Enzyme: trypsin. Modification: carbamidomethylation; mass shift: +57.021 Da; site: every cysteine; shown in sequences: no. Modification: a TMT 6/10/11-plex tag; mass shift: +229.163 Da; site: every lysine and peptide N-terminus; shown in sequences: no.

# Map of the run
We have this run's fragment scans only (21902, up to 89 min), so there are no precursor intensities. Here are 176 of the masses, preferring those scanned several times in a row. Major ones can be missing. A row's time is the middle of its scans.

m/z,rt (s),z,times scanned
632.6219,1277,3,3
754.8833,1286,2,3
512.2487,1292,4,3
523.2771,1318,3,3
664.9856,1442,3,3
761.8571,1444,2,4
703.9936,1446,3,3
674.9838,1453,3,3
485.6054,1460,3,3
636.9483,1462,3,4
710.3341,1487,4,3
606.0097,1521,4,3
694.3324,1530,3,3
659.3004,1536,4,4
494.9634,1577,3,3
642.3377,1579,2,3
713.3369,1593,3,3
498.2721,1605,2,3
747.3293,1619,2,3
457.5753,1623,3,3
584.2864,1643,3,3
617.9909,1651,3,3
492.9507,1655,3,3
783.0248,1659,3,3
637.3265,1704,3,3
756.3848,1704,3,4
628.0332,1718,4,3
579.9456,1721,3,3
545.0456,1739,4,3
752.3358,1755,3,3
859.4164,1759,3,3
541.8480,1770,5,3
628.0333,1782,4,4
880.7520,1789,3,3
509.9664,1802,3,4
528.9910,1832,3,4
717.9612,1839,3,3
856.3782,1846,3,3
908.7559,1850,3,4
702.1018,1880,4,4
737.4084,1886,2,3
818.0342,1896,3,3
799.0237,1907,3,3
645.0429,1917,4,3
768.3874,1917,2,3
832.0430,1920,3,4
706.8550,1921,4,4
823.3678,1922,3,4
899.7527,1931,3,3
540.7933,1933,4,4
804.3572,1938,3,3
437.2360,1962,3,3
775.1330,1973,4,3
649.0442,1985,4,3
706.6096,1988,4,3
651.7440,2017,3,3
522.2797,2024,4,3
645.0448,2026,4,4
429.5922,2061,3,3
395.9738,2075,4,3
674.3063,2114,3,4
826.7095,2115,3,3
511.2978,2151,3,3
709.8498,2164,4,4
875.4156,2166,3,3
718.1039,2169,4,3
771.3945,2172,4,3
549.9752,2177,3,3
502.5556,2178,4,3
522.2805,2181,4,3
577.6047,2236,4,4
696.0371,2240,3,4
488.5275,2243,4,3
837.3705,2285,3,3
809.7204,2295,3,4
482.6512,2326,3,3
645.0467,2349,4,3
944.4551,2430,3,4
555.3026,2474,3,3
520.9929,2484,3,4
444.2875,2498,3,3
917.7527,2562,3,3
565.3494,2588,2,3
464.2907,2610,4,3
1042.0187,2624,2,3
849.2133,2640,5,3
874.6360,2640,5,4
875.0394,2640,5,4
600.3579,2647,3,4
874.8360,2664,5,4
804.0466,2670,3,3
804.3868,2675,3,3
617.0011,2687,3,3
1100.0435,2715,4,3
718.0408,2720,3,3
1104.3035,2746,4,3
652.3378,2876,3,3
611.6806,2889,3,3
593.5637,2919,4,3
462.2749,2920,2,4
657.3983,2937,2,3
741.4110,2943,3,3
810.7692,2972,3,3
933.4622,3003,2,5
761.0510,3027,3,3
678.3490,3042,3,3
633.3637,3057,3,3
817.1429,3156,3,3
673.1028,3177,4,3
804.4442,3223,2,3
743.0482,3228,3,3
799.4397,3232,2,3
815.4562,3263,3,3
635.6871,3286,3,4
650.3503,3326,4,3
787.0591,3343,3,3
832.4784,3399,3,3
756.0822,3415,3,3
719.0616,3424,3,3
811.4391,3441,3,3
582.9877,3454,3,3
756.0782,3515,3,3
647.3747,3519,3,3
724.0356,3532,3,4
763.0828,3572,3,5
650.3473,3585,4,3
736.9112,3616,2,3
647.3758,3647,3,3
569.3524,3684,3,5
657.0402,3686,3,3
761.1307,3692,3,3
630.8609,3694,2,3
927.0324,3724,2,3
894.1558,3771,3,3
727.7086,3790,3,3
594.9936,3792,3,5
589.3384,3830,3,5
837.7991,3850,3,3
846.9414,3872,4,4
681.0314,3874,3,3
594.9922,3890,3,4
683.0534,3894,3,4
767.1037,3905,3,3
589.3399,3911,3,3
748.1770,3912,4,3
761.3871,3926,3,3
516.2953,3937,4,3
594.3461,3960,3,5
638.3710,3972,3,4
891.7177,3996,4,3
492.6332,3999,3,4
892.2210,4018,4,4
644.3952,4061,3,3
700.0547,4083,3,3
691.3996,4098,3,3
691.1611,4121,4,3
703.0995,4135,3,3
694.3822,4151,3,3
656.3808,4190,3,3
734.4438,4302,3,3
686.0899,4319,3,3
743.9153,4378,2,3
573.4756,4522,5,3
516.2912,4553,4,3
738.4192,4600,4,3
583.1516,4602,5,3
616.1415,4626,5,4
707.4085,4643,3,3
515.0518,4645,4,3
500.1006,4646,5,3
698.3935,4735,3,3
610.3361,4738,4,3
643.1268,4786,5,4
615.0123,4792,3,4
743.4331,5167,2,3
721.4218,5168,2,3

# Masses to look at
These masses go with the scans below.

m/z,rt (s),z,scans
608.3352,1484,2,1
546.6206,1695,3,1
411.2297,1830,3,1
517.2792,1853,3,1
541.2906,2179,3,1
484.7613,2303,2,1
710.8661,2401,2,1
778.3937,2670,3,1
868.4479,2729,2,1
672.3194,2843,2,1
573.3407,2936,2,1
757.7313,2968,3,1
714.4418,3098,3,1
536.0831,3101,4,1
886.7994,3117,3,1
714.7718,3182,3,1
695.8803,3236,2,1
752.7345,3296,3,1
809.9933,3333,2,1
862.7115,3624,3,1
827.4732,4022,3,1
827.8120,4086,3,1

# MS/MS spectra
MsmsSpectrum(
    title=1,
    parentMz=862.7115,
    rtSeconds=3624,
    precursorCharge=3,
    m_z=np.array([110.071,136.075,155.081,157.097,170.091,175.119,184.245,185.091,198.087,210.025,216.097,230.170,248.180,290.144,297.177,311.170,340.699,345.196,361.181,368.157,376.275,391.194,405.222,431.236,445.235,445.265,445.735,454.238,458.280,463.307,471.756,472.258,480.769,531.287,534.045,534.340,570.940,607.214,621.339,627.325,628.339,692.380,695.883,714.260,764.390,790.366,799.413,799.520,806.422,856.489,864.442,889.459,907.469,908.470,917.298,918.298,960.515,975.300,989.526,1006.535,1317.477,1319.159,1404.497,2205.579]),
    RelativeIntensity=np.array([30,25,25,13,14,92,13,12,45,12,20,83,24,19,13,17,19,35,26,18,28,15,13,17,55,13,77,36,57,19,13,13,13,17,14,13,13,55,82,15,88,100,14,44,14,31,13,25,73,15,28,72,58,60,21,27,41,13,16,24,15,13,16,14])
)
Hits: no confident match

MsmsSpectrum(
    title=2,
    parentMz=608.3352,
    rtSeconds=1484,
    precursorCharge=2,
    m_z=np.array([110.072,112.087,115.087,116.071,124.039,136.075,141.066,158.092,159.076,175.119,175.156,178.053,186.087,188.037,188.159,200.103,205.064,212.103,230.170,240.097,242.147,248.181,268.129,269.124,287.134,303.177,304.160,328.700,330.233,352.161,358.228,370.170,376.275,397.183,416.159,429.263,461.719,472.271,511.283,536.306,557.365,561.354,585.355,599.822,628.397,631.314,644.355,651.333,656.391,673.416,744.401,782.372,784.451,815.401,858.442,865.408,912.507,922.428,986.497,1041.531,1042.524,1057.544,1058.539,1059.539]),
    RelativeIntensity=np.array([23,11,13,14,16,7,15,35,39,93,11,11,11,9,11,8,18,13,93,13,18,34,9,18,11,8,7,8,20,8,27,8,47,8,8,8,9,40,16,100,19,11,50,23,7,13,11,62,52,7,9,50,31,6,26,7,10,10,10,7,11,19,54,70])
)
Hits:
- QNLAQQER (confidence 99%)
Peak annotations:
m/z 112.09: R-NH3 immonium
m/z 158.09: y1-NH3
m/z 175.12: y1
m/z 230.17: whole tag
m/z 287.13: y2-NH3
m/z 304.16: y2
m/z 330.23: a1
m/z 358.23: b1
m/z 472.27: b2
m/z 557.37: a3
m/z 585.36: b3
m/z 599.82: prec-NH3^2
m/z 628.40: a4
m/z 631.31: y5
m/z 656.39: b4
m/z 744.40: y6
m/z 784.45: b5
m/z 858.44: y7
m/z 912.51: b6

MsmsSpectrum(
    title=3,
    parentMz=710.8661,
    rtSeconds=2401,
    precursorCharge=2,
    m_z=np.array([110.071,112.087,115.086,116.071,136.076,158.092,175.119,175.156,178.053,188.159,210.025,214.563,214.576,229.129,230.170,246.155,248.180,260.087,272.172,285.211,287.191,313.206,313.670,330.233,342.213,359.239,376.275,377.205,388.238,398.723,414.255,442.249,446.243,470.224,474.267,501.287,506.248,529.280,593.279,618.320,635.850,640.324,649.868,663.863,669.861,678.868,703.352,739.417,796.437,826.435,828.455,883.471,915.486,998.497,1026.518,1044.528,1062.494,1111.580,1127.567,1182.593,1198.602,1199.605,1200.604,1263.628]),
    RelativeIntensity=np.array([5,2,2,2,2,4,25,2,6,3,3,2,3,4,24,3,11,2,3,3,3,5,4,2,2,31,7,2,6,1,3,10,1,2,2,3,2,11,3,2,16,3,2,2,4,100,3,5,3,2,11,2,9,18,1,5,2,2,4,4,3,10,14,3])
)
Hits:
- M(+15.99)ESPLGSDLAR (confidence 99%)
Peak annotations:
m/z 112.09: R-NH3 immonium
m/z 158.09: y1-NH3
m/z 175.12: y1
m/z 229.13: y2-NH3
m/z 230.17: whole tag
m/z 246.16: y2
m/z 260.09: internal GSD
m/z 342.21: y3-NH3
m/z 359.24: y3
m/z 377.21: b1
m/z 442.25: b2-CH4SO
m/z 470.22: internal PLGSD
m/z 474.27: y4
m/z 506.25: b2
m/z 529.28: b3-CH4SO
m/z 593.28: b3
m/z 618.32: y6
m/z 678.87: prec-CH4SO^2
m/z 739.42: b5-CH4SO
m/z 796.44: b6-CH4SO
m/z 828.46: y8
m/z 883.47: b7-CH4SO
m/z 915.49: y9
m/z 998.50: b8-CH4SO
m/z 1026.52: y10-H2O
m/z 1044.53: y10
m/z 1062.49: b8
m/z 1111.58: b9-CH4SO

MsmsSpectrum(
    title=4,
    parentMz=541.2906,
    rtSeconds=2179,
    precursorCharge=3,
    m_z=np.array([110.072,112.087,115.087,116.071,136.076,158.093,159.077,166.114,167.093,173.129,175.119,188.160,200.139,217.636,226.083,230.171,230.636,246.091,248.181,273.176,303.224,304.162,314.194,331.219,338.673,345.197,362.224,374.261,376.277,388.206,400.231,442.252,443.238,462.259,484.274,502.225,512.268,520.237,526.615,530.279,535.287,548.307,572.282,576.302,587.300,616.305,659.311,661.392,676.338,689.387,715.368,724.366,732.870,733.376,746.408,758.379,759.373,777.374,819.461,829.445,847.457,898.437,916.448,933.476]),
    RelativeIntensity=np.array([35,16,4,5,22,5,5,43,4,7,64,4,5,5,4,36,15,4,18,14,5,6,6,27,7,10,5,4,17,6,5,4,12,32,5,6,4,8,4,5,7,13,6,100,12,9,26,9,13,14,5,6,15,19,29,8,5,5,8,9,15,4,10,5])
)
Hits:
- TMNLGTVSEERR (confidence 99%)
Peak annotations:
m/z 112.09: R-NH3 immonium
m/z 158.09: y1-NH3
m/z 159.08: internal GT
m/z 166.11: y2^2
m/z 175.12: y1
m/z 230.17: whole tag
m/z 230.64: y3^2
m/z 246.09: internal MN
m/z 303.22: a1
m/z 314.19: y2-NH3
m/z 331.22: b1
m/z 338.67: y5^2
m/z 388.21: y6^2
m/z 442.25: y3-H2O
m/z 443.24: y3-NH3
m/z 462.26: b2
m/z 502.23: internal SEER
m/z 535.29: prec-H2O^3
m/z 548.31: a3
m/z 572.28: y4-NH3
m/z 576.30: b3
m/z 659.31: y5-NH3
m/z 661.39: a4
m/z 676.34: y5
m/z 689.39: b4
m/z 715.37: b11-H2O^2
m/z 746.41: b5
m/z 758.38: y6-NH3
m/z 819.46: a6
m/z 829.45: b6-H2O
m/z 847.46: b6
m/z 916.45: y8-NH3
m/z 933.48: y8

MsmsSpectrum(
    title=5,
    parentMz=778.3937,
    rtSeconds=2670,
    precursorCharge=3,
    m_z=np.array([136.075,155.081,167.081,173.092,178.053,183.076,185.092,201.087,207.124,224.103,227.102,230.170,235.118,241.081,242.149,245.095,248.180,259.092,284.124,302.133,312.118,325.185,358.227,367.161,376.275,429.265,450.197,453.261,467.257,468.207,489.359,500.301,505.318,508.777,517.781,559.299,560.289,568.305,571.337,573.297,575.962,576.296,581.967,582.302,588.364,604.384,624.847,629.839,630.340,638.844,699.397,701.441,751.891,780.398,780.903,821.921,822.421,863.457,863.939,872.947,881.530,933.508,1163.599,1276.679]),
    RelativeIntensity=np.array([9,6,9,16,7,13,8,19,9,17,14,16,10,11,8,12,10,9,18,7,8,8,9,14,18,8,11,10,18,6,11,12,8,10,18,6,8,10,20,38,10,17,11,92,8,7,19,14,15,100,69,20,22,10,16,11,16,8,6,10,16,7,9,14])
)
Hits:
- EEVM(+15.99)EPPLEEESLEAK (confidence 25%)
- SESGTDLREHSPSESEK (confidence 15%)
Peak annotations, assuming the first:
m/z 230.17: whole tag
m/z 376.28: y1
m/z 453.26: y6^2
m/z 508.78: y7-H2O^2
m/z 517.78: y7^2
m/z 573.30: y8-H2O^2
m/z 582.30: y8^2
m/z 629.84: y9-H2O^2
m/z 630.34: y9-H2O^2 M+1
m/z 638.84: y9^2
m/z 1163.60: y8
m/z 1276.68: y9

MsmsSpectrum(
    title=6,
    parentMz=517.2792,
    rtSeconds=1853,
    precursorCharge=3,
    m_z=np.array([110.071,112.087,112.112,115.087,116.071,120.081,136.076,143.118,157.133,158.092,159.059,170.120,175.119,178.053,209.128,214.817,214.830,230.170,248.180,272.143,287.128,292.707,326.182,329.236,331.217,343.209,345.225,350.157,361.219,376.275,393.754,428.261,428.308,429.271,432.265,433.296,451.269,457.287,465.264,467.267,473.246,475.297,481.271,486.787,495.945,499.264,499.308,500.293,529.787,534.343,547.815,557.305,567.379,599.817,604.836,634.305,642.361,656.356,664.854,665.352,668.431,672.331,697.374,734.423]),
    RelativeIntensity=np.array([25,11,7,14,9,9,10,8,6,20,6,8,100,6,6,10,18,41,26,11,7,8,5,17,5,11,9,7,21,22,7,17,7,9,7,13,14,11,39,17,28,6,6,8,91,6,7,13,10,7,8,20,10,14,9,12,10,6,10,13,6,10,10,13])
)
Hits:
- VVRTEDEM(+15.99)GLR (confidence 99%)
Peak annotations:
m/z 112.09: R-NH3 immonium
m/z 158.09: y1-NH3
m/z 175.12: y1
m/z 230.17: whole tag
m/z 292.71: b3^2
m/z 329.24: b1
m/z 345.23: y3
m/z 428.26: y4-CH4SO
m/z 428.31: b2
m/z 465.26: b6^2
m/z 495.95: prec-CH4SO^3
m/z 529.79: b7^2
m/z 557.31: y5-CH4SO
m/z 567.38: b3-NH3
m/z 668.43: b4-NH3
m/z 672.33: y6-CH4SO

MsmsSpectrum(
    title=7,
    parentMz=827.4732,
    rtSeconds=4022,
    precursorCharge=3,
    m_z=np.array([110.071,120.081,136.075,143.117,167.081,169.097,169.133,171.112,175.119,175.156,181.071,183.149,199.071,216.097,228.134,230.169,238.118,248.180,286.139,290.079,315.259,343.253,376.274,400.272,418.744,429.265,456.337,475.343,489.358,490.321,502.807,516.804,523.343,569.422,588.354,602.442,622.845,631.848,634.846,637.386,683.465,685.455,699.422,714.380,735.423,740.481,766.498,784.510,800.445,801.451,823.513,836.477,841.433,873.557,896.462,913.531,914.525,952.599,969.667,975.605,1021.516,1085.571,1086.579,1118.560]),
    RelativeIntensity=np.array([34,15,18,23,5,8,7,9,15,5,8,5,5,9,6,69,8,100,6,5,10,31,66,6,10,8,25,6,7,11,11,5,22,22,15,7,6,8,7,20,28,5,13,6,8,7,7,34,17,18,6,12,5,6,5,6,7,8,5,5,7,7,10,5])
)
Hits:
- IQVEHPVTEMITGVDLIK (confidence 90%)
Peak annotations:
m/z 110.07: H immonium
m/z 230.17: whole tag
m/z 315.26: a1
m/z 343.25: b1
m/z 376.27: y1
m/z 418.74: b5^2
m/z 489.36: y2
m/z 516.80: b7^2
m/z 602.44: y3
m/z 622.85: b9-H2O^2
m/z 631.85: b9^2
m/z 699.42: b4
m/z 836.48: b5
m/z 873.56: y6
Probable second peptide in the scan: ILINTPASQGGIGDLYNFK/3 at m/z 827.14, with b2 456.34, y2 523.34, b3 569.42, y3 637.39, b4 683.47, b5 784.51, y4 800.45, y5 913.53, b7 952.60

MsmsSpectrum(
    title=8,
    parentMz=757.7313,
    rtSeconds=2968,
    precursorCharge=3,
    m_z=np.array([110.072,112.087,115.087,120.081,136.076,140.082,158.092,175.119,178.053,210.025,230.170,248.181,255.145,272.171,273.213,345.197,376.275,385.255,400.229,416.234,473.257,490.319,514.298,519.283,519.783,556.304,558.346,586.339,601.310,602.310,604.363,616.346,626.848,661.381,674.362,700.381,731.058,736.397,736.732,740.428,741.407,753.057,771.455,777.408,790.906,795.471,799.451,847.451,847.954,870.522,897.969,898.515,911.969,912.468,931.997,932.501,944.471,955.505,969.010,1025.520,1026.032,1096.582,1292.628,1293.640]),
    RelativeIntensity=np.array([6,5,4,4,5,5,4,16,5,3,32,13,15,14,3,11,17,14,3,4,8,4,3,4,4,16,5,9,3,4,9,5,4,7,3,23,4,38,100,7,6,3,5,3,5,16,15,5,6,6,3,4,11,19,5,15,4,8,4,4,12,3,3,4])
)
Hits:
- DAGLNVVM(+15.99)DRCPAIEIPR (confidence 99%)
Peak annotations:
m/z 112.09: R-NH3 immonium
m/z 158.09: y1-NH3
m/z 175.12: y1
m/z 230.17: whole tag
m/z 255.15: y2-NH3
m/z 272.17: y2
m/z 345.20: b1
m/z 385.26: y3
m/z 416.23: b2
m/z 473.26: b3
m/z 514.30: y4
m/z 556.30: y9^2
m/z 558.35: a4
m/z 586.34: b4
m/z 700.38: b5
m/z 736.40: prec-CH4SO^3
m/z 771.46: a6
m/z 795.47: y7
m/z 799.45: b6
m/z 870.52: a7
m/z 898.52: b7
m/z 955.51: y8
m/z 1096.58: b9-CH4SO

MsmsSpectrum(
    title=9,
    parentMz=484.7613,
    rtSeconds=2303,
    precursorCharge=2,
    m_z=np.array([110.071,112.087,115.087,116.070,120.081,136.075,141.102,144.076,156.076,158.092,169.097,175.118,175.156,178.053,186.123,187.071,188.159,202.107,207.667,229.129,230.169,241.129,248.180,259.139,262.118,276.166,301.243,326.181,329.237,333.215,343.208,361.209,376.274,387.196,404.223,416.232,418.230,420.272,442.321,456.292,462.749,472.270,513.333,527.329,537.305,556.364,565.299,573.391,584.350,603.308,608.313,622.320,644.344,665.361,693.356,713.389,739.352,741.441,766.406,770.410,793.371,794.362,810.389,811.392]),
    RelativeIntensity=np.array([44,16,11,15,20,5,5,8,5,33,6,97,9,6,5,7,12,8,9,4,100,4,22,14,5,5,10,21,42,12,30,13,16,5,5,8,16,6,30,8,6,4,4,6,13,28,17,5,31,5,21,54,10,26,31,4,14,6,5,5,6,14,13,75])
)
Hits:
- MGFGATR (confidence 99%)
Peak annotations:
m/z 112.09: R-NH3 immonium
m/z 120.08: F immonium
m/z 158.09: y1-NH3
m/z 175.12: y1
m/z 230.17: whole tag
m/z 259.14: y2-NH3
m/z 262.12: internal GFG
m/z 276.17: y2
m/z 333.22: a1
m/z 361.21: b1
m/z 387.20: y4-NH3
m/z 404.22: y4
m/z 418.23: b2
m/z 537.31: a3
m/z 565.30: b3
m/z 608.31: y6
m/z 622.32: b4
m/z 665.36: a5
m/z 693.36: b5
Probable second peptide in the scan: VINQGEGAIPAR/3 at m/z 485.28, with y3 343.21, b2 442.32, y4 456.29, y5 527.33, b3 556.36, y6 584.35, y7 713.39, b5 741.44, y8 770.41

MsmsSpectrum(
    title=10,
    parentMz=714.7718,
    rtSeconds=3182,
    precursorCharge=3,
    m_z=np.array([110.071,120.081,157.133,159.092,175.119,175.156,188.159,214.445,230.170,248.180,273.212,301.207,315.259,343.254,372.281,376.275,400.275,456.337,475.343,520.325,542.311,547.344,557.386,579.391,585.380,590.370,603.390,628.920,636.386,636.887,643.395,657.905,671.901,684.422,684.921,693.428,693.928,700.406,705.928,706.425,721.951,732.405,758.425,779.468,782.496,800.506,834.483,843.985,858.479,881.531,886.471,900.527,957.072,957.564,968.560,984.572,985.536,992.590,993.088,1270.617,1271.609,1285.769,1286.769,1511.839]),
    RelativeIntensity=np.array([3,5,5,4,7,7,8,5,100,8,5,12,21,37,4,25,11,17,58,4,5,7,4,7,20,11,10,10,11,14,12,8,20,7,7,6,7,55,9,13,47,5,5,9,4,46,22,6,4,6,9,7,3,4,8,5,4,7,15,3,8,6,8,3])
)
Hits:
- ILEN(+0.98)GEVKPLDVK (confidence 99%)
Peak annotations:
m/z 230.17: whole tag
m/z 315.26: a1
m/z 343.25: b1
m/z 376.28: y1
m/z 456.34: b2
m/z 475.34: y2
m/z 557.39: a3
m/z 579.39: y6^2
m/z 585.38: b3
m/z 590.37: y3
m/z 628.92: y7^2
m/z 643.40: internal GEVK
m/z 671.90: b8^2
m/z 684.92: y8-NH3^2
m/z 700.41: b4
m/z 721.95: y9^2
m/z 779.47: y10^2
m/z 782.50: y5-H2O
m/z 800.51: y5
m/z 834.48: b11^2
m/z 843.99: y11^2
m/z 858.48: a6
m/z 886.47: b6
m/z 900.53: y12^2
m/z 985.54: b7

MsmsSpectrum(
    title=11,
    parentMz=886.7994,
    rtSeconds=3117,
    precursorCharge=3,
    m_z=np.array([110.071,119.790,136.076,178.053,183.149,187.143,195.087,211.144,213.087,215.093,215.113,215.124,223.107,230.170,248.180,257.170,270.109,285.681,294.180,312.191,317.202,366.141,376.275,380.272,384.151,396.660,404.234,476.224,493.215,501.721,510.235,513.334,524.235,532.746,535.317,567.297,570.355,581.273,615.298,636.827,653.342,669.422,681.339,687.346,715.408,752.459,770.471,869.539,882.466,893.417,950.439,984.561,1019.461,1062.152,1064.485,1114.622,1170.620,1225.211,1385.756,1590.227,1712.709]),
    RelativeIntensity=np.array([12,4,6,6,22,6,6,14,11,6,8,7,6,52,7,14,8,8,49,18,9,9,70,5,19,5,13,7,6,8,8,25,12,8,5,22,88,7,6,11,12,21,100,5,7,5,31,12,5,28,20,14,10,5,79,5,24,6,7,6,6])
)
Hits:
- SSYNPDGNPLTIGEDVTVGHK (confidence 99%)
Peak annotations:
m/z 110.07: H immonium
m/z 136.08: Y immonium
m/z 183.15: internal PL-CO
m/z 195.09: internal GH
m/z 211.14: internal PL
m/z 213.09: internal PD
m/z 230.17: whole tag
m/z 257.17: y2^2
m/z 270.11: internal PDG
m/z 285.68: y3^2
m/z 294.18: internal PLT-H2O
m/z 312.19: internal PLT
m/z 317.20: b1
m/z 376.28: y1
m/z 384.15: internal NPDG
m/z 404.23: b2
m/z 513.33: y2
m/z 567.30: b3
m/z 570.36: y3
m/z 653.34: a4
m/z 669.42: y4
m/z 681.34: b4
m/z 752.46: y5-H2O
m/z 770.47: y5
m/z 869.54: y6
m/z 893.42: b6
m/z 950.44: b7
m/z 984.56: y7
m/z 1064.49: b8
m/z 1170.62: y9

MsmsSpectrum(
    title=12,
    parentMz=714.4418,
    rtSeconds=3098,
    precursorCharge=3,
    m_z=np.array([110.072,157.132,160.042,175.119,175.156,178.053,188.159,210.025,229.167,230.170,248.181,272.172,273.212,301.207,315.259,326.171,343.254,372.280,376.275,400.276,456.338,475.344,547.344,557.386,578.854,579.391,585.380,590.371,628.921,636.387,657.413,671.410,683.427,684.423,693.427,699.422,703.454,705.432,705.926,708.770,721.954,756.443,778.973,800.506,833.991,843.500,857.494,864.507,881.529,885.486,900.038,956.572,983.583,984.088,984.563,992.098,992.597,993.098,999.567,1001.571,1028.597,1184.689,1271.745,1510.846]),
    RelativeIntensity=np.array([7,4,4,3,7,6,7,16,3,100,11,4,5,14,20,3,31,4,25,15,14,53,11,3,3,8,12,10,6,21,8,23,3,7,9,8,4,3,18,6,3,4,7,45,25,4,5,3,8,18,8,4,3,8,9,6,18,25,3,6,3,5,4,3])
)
Against scan 10, this peptide measures about 0.99 Da lighter. Recurring here: that scan's b3, y1, y2, y3, y5, y6^2, y7^2 and y9^2. Shifted by that mass, divided by the ion's charge: that scan's b4 to 699.42, b6 to 885.49, b7 to 984.56, b8^2 to 671.41, b11^2 to 833.99.
Hits:
- ILENGEVKPLDVK (confidence 99%)
Peak annotations:
m/z 230.17: whole tag
m/z 315.26: a1
m/z 326.17: internal PLD
m/z 343.25: b1
m/z 376.28: y1
m/z 456.34: b2
m/z 475.34: y2
m/z 557.39: a3
m/z 579.39: y6^2
m/z 585.38: b3
m/z 590.37: y3
m/z 628.92: y7^2
m/z 671.41: b8^2
m/z 683.43: internal EVKP
m/z 699.42: b4
m/z 703.45: y4
m/z 708.77: prec-NH3^3
m/z 721.95: y9^2
m/z 756.44: b5
m/z 778.97: y10^2
m/z 800.51: y5
m/z 833.99: b11^2
m/z 843.50: y11^2
m/z 857.49: a6
m/z 885.49: b6
m/z 900.04: y12^2
m/z 984.56: b7

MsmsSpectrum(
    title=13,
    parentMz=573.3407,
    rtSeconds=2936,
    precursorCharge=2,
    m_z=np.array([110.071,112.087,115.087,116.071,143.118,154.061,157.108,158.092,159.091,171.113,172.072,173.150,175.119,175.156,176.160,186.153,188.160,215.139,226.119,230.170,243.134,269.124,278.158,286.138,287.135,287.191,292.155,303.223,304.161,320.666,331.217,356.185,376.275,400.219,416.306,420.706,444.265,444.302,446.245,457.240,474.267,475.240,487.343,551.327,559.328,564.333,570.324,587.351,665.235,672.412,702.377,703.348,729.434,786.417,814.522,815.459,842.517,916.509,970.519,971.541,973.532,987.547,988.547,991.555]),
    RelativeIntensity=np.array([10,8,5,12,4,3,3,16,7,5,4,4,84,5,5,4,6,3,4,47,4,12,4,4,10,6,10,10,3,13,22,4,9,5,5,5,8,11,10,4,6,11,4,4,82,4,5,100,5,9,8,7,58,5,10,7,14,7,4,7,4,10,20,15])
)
Hits:
- TIDLGLER (confidence 99%)
Peak annotations:
m/z 112.09: R-NH3 immonium
m/z 143.12: internal LG-CO
m/z 157.11: y1-H2O
m/z 158.09: y1-NH3
m/z 171.11: internal LG
m/z 175.12: y1
m/z 215.14: internal LE-CO
m/z 230.17: whole tag
m/z 243.13: internal LE
m/z 286.14: internal DLG
m/z 287.14: y2-NH3
m/z 303.22: a1
m/z 304.16: y2
m/z 331.22: b1
m/z 400.22: y3-NH3
m/z 416.31: a2
m/z 444.30: b2
m/z 457.24: y4-NH3
m/z 474.27: y4
m/z 559.33: b3
m/z 564.33: prec-H2O^2
m/z 570.32: y5-NH3
m/z 587.35: y5
m/z 672.41: b4
m/z 702.38: y6
m/z 729.43: b5
m/z 814.52: a6
m/z 815.46: y7
m/z 842.52: b6

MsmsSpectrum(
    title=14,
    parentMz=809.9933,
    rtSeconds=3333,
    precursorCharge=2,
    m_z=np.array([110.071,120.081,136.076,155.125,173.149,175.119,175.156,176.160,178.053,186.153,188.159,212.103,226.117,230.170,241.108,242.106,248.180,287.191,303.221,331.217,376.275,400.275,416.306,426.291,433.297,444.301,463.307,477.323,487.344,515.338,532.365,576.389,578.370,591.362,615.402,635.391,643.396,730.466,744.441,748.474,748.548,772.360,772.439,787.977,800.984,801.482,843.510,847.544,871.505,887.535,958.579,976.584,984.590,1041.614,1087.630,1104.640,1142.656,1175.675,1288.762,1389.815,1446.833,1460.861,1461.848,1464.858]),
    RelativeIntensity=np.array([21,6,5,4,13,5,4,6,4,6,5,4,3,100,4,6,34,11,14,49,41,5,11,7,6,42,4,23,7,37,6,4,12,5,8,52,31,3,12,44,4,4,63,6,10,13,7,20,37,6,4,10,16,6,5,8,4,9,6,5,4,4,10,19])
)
Hits:
- TLAQEVLGTTK (confidence 99%)
Peak annotations:
m/z 230.17: whole tag
m/z 303.22: a1
m/z 331.22: b1
m/z 376.28: y1
m/z 416.31: a2
m/z 426.29: b2-H2O
m/z 444.30: b2
m/z 477.32: y2
m/z 487.34: a3
m/z 515.34: b3
m/z 578.37: y3
m/z 615.40: a4
m/z 635.39: y4
m/z 643.40: b4
m/z 730.47: y5-H2O
m/z 744.44: a5
m/z 748.47: y5
m/z 772.44: b5
m/z 800.98: prec-H2O^2
m/z 801.48: prec-NH3^2
m/z 843.51: a6
m/z 847.54: y6
m/z 871.51: b6
m/z 958.58: y7-H2O
m/z 976.58: y7
m/z 984.59: b7
m/z 1041.61: b8
m/z 1104.64: y8
m/z 1142.66: b9
m/z 1175.68: y9
m/z 1288.76: y10

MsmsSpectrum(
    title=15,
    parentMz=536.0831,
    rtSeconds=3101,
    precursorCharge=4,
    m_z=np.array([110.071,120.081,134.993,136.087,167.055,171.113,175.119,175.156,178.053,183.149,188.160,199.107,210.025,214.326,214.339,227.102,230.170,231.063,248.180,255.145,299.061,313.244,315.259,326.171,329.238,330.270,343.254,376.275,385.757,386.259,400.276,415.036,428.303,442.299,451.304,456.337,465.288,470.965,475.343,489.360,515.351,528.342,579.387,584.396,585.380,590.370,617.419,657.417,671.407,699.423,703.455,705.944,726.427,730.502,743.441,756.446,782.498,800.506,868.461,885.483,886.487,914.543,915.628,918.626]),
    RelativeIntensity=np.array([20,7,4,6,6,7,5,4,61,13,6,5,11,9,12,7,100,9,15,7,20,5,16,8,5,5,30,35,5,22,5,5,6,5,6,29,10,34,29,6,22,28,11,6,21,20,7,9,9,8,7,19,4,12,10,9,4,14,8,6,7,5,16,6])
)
Same neutral mass as scan 12, at another charge and at about the same time. The peaks in common include that scan's b6, b8^2, y1, y2, y3, y4, y5 and y6^2.
Hits:
- ILENGEVKPLDVK (confidence 99%)
Peak annotations:
m/z 230.17: whole tag
m/z 315.26: a1
m/z 326.17: internal PLD
m/z 343.25: b1
m/z 376.28: y1
m/z 456.34: b2
m/z 475.34: y2
m/z 579.39: y6^2
m/z 585.38: b3
m/z 590.37: y3
m/z 671.41: b8^2
m/z 699.42: b4
m/z 703.46: y4
m/z 756.45: b5
m/z 782.50: y5-H2O
m/z 800.51: y5
m/z 868.46: b6-NH3
m/z 885.48: b6
m/z 886.49: b6 M+1

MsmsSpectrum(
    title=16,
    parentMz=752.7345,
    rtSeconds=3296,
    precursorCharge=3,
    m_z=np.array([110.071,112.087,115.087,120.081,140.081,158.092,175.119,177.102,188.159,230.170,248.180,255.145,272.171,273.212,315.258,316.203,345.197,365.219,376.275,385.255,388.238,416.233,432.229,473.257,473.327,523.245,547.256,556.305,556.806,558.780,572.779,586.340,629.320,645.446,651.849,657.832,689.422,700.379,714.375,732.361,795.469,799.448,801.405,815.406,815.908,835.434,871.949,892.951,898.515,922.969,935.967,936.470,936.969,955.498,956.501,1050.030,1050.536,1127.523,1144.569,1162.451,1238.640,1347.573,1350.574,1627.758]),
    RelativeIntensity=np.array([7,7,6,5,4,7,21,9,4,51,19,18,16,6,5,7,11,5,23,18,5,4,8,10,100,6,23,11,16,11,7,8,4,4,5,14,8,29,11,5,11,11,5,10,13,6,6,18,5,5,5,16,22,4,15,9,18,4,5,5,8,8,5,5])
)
Hits:
- DAGLNVVMDRCPAIEIPR as its M+1 isotope (confidence 99%)
Peak annotations:
m/z 112.09: R-NH3 immonium
m/z 158.09: y1-NH3
m/z 175.12: y1
m/z 230.17: whole tag
m/z 255.15: y2-NH3
m/z 272.17: y2
m/z 345.20: b1
m/z 385.26: y3
m/z 388.24: a2
m/z 416.23: b2
m/z 473.26: b3
m/z 556.31: y9^2
m/z 556.81: y9^2 M+1
m/z 586.34: b4
m/z 700.38: b5
m/z 795.47: y7
m/z 799.45: b6
m/z 835.43: y14^2
m/z 898.52: b7
m/z 935.97: b15^2
m/z 936.47: b15^2 M+1
m/z 936.97: b15^2 M+2
m/z 955.50: y8
m/z 956.50: y8 M+1

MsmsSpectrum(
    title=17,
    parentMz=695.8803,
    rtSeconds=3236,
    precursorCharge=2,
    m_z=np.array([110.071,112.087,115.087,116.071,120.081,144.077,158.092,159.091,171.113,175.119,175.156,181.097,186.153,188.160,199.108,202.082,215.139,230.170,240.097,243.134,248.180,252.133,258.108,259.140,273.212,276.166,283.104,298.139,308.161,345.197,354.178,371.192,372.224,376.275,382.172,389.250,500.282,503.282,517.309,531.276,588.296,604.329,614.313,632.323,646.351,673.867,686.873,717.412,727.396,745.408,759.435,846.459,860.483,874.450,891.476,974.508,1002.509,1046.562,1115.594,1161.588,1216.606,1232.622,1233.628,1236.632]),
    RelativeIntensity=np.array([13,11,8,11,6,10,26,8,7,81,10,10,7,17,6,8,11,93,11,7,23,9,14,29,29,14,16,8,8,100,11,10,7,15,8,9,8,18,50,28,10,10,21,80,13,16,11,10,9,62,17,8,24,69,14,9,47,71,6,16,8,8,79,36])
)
Hits:
- DWTIEQITR (confidence 99%)
Peak annotations:
m/z 112.09: R-NH3 immonium
m/z 158.09: y1-NH3
m/z 159.09: W immonium
m/z 175.12: y1
m/z 215.14: internal TI
m/z 230.17: whole tag
m/z 240.10: internal EQ-H2O
m/z 243.13: internal IE
m/z 258.11: internal EQ
m/z 259.14: y2-NH3
m/z 276.17: y2
m/z 345.20: b1
m/z 371.19: internal IEQ
m/z 372.22: y3-NH3
m/z 389.25: y3
m/z 500.28: y4-NH3
m/z 503.28: a2
m/z 517.31: y4
m/z 531.28: b2
m/z 604.33: a3
m/z 614.31: b3-H2O
m/z 632.32: b3
m/z 646.35: y5
m/z 686.87: prec-H2O^2
m/z 717.41: a4
m/z 727.40: b4-H2O
m/z 745.41: b4
m/z 759.44: y6
m/z 846.46: a5
m/z 860.48: y7
m/z 874.45: b5
m/z 974.51: a6
m/z 1002.51: b6
m/z 1046.56: y8
m/z 1115.59: b7

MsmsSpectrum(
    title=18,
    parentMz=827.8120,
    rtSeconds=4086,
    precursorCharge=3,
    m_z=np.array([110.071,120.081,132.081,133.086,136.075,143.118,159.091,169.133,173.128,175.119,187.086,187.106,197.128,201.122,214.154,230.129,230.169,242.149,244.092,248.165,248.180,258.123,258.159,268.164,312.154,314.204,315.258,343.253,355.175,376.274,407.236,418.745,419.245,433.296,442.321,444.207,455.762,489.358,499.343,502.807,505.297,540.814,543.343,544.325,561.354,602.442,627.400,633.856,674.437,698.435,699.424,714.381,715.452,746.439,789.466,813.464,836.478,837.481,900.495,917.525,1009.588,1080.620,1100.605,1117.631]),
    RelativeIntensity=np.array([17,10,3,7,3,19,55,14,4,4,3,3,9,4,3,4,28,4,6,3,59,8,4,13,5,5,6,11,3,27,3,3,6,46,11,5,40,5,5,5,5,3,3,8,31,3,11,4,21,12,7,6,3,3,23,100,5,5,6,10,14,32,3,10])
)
Hits:
- IQVEHPVTEMITGVDLIK as its M+1 isotope (confidence 50%)
Peak annotations:
m/z 110.07: H immonium
m/z 230.17: whole tag
m/z 315.26: a1
m/z 343.25: b1
m/z 376.27: y1
m/z 418.75: b5^2
m/z 419.25: b5^2 M+1
m/z 489.36: y2
m/z 602.44: y3
m/z 699.42: b4
m/z 836.48: b5
m/z 837.48: b5 M+1

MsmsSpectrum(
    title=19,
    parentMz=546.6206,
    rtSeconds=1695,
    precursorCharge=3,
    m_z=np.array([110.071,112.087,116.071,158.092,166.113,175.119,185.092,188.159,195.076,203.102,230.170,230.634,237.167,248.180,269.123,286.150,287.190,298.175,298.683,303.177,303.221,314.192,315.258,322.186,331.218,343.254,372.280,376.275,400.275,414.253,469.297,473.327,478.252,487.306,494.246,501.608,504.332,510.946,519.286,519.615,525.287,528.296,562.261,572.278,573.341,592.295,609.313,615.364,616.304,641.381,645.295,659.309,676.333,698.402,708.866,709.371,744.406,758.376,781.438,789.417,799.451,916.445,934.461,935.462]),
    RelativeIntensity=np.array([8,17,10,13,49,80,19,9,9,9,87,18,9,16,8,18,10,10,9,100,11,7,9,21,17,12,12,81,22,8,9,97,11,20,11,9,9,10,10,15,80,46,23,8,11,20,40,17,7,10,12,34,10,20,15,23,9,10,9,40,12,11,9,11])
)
Relative to scan 4, this peptide measures about 15.99 Da heavier. The peaks in common include scan 4's b1, y1, y2^2, y3^2 and y5. Shifted by that mass: that scan's b2 to 478.25, b3 to 592.30.
Hits:
- TM(+15.99)NLGTVSEERR (confidence 99%)
Peak annotations:
m/z 112.09: R-NH3 immonium
m/z 158.09: y1-NH3
m/z 166.11: y2^2
m/z 175.12: y1
m/z 230.17: whole tag
m/z 230.63: y3^2
m/z 286.15: y4-H2O^2
m/z 303.22: a1
m/z 314.19: y2-NH3
m/z 331.22: b1
m/z 414.25: b2-CH4SO
m/z 478.25: b2
m/z 525.29: prec-CH4SO^3
m/z 528.30: b3-CH4SO
m/z 572.28: y4-NH3
m/z 592.30: b3
m/z 641.38: b4-CH4SO
m/z 659.31: y5-NH3
m/z 676.33: y5
m/z 698.40: b5-CH4SO
m/z 758.38: y6-NH3
m/z 799.45: b6-CH4SO
m/z 916.45: y8-NH3

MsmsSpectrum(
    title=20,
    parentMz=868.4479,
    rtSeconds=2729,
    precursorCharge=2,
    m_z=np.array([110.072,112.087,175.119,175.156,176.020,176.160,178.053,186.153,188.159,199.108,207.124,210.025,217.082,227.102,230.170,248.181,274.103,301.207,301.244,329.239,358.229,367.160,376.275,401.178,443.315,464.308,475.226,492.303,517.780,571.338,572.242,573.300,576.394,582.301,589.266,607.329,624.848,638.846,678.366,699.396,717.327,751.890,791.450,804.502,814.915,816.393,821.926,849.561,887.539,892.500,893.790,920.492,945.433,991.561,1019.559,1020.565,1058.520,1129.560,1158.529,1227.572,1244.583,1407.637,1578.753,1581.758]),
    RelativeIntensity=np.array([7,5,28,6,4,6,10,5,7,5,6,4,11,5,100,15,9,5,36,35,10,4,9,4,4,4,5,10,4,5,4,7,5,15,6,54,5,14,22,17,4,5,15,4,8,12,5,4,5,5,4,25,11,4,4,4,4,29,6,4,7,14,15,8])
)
Hits:
- VYDALEVQNGNER (confidence 99%)
Peak annotations:
m/z 112.09: R-NH3 immonium
m/z 175.12: y1
m/z 230.17: whole tag
m/z 301.24: a1
m/z 329.24: b1
m/z 401.18: y3-NH3
m/z 464.31: a2
m/z 475.23: y4
m/z 492.30: b2
m/z 572.24: y5-NH3
m/z 589.27: y5
m/z 607.33: b3
m/z 678.37: b4
m/z 717.33: y6
m/z 791.45: b5
m/z 816.39: y7
m/z 892.50: a6
m/z 920.49: b6
m/z 945.43: y8
m/z 991.56: a7
m/z 1019.56: b7
m/z 1020.57: b7 M+1
m/z 1058.52: y9
m/z 1129.56: y10
m/z 1244.58: y11
m/z 1407.64: y12

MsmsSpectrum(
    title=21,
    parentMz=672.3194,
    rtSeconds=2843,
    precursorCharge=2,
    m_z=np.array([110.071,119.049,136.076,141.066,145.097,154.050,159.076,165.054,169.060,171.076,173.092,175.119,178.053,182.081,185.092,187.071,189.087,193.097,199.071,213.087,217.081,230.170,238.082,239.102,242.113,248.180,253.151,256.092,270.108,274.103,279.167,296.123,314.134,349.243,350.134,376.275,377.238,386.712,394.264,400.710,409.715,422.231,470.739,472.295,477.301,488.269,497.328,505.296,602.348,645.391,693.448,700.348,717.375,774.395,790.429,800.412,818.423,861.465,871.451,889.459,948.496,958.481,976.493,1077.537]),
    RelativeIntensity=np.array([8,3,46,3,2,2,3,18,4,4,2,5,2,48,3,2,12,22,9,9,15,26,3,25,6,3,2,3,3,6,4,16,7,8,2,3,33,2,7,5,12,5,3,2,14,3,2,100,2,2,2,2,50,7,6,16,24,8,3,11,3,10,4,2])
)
Hits:
- FQPDTASEGY (confidence 99%)
Peak annotations:
m/z 136.08: Y immonium
m/z 141.07: internal AS-H2O
m/z 145.10: internal TA-CO
m/z 159.08: internal AS
m/z 169.06: internal EG-H2O
m/z 173.09: internal TA
m/z 182.08: y1
m/z 185.09: internal PD-CO
m/z 187.07: internal EG
m/z 189.09: internal DT-CO
m/z 199.07: internal DT-H2O
m/z 213.09: internal PD
m/z 217.08: internal DT
m/z 230.17: whole tag
m/z 239.10: y2
m/z 256.09: internal SEG-H2O
m/z 274.10: internal SEG
m/z 296.12: internal PDT-H2O
m/z 314.13: internal PDT
m/z 349.24: a1
m/z 350.13: y3-H2O
m/z 377.24: b1
m/z 477.30: a2
m/z 488.27: b2-NH3
m/z 505.30: b2
m/z 602.35: b3
m/z 700.35: b4-NH3
m/z 717.38: b4
m/z 790.43: a5
m/z 800.41: b5-H2O
m/z 818.42: b5
m/z 861.47: a6
m/z 871.45: b6-H2O
m/z 889.46: b6
m/z 948.50: a7
m/z 958.48: b7-H2O
m/z 976.49: b7

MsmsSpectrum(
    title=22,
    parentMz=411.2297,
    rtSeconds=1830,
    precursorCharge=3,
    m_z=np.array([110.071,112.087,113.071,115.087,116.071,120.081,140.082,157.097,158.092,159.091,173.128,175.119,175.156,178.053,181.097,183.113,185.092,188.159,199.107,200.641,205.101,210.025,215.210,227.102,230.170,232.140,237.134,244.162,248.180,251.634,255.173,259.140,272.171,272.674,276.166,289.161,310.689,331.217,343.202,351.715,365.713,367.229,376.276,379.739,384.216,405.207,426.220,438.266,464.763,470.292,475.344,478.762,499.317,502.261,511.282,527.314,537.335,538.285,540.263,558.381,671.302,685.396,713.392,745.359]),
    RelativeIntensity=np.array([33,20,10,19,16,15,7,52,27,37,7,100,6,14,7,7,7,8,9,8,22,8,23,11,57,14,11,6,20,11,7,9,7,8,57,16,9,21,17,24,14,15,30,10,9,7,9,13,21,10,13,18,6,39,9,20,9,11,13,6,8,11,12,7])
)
Hits:
- TRGWPETR (confidence 99%)
Peak annotations:
m/z 112.09: R-NH3 immonium
m/z 158.09: y1-NH3
m/z 159.09: W immonium
m/z 175.12: y1
m/z 230.17: whole tag
m/z 244.16: b2^2
m/z 251.63: y4^2
m/z 259.14: y2-NH3
m/z 272.67: b3^2
m/z 276.17: y2
m/z 331.22: b1
m/z 365.71: b4^2
m/z 405.21: y3
m/z 470.29: b2-NH3
m/z 478.76: b6^2
m/z 502.26: y4
m/z 527.31: b3-NH3
m/z 713.39: b4-NH3
m/z 745.36: y6

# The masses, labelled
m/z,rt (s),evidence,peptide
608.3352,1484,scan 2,QNLAQQER
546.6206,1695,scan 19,TM(+15.99)NLGTVSEERR
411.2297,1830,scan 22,TRGWPETR
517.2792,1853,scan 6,VVRTEDEM(+15.99)GLR
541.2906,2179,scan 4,TMNLGTVSEERR
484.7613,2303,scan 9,MGFGATR
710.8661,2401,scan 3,M(+15.99)ESPLGSDLAR
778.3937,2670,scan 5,EEVM(+15.99)EPPLEEESLEAK (only a guess)
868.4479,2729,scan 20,VYDALEVQNGNER
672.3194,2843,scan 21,FQPDTASEGY
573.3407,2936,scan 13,TIDLGLER
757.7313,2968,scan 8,DAGLNVVM(+15.99)DRCPAIEIPR
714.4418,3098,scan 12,ILENGEVKPLDVK
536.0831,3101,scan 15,ILENGEVKPLDVK
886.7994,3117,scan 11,SSYNPDGNPLTIGEDVTVGHK
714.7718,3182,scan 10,ILEN(+0.98)GEVKPLDVK
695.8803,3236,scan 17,DWTIEQITR
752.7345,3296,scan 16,DAGLNVVMDRCPAIEIPR as its M+1 isotope
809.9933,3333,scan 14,TLAQEVLGTTK
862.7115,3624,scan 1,unlabelled
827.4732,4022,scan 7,IQVEHPVTEMITGVDLIK
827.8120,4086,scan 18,IQVEHPVTEMITGVDLIK as its M+1 isotope (uncertain)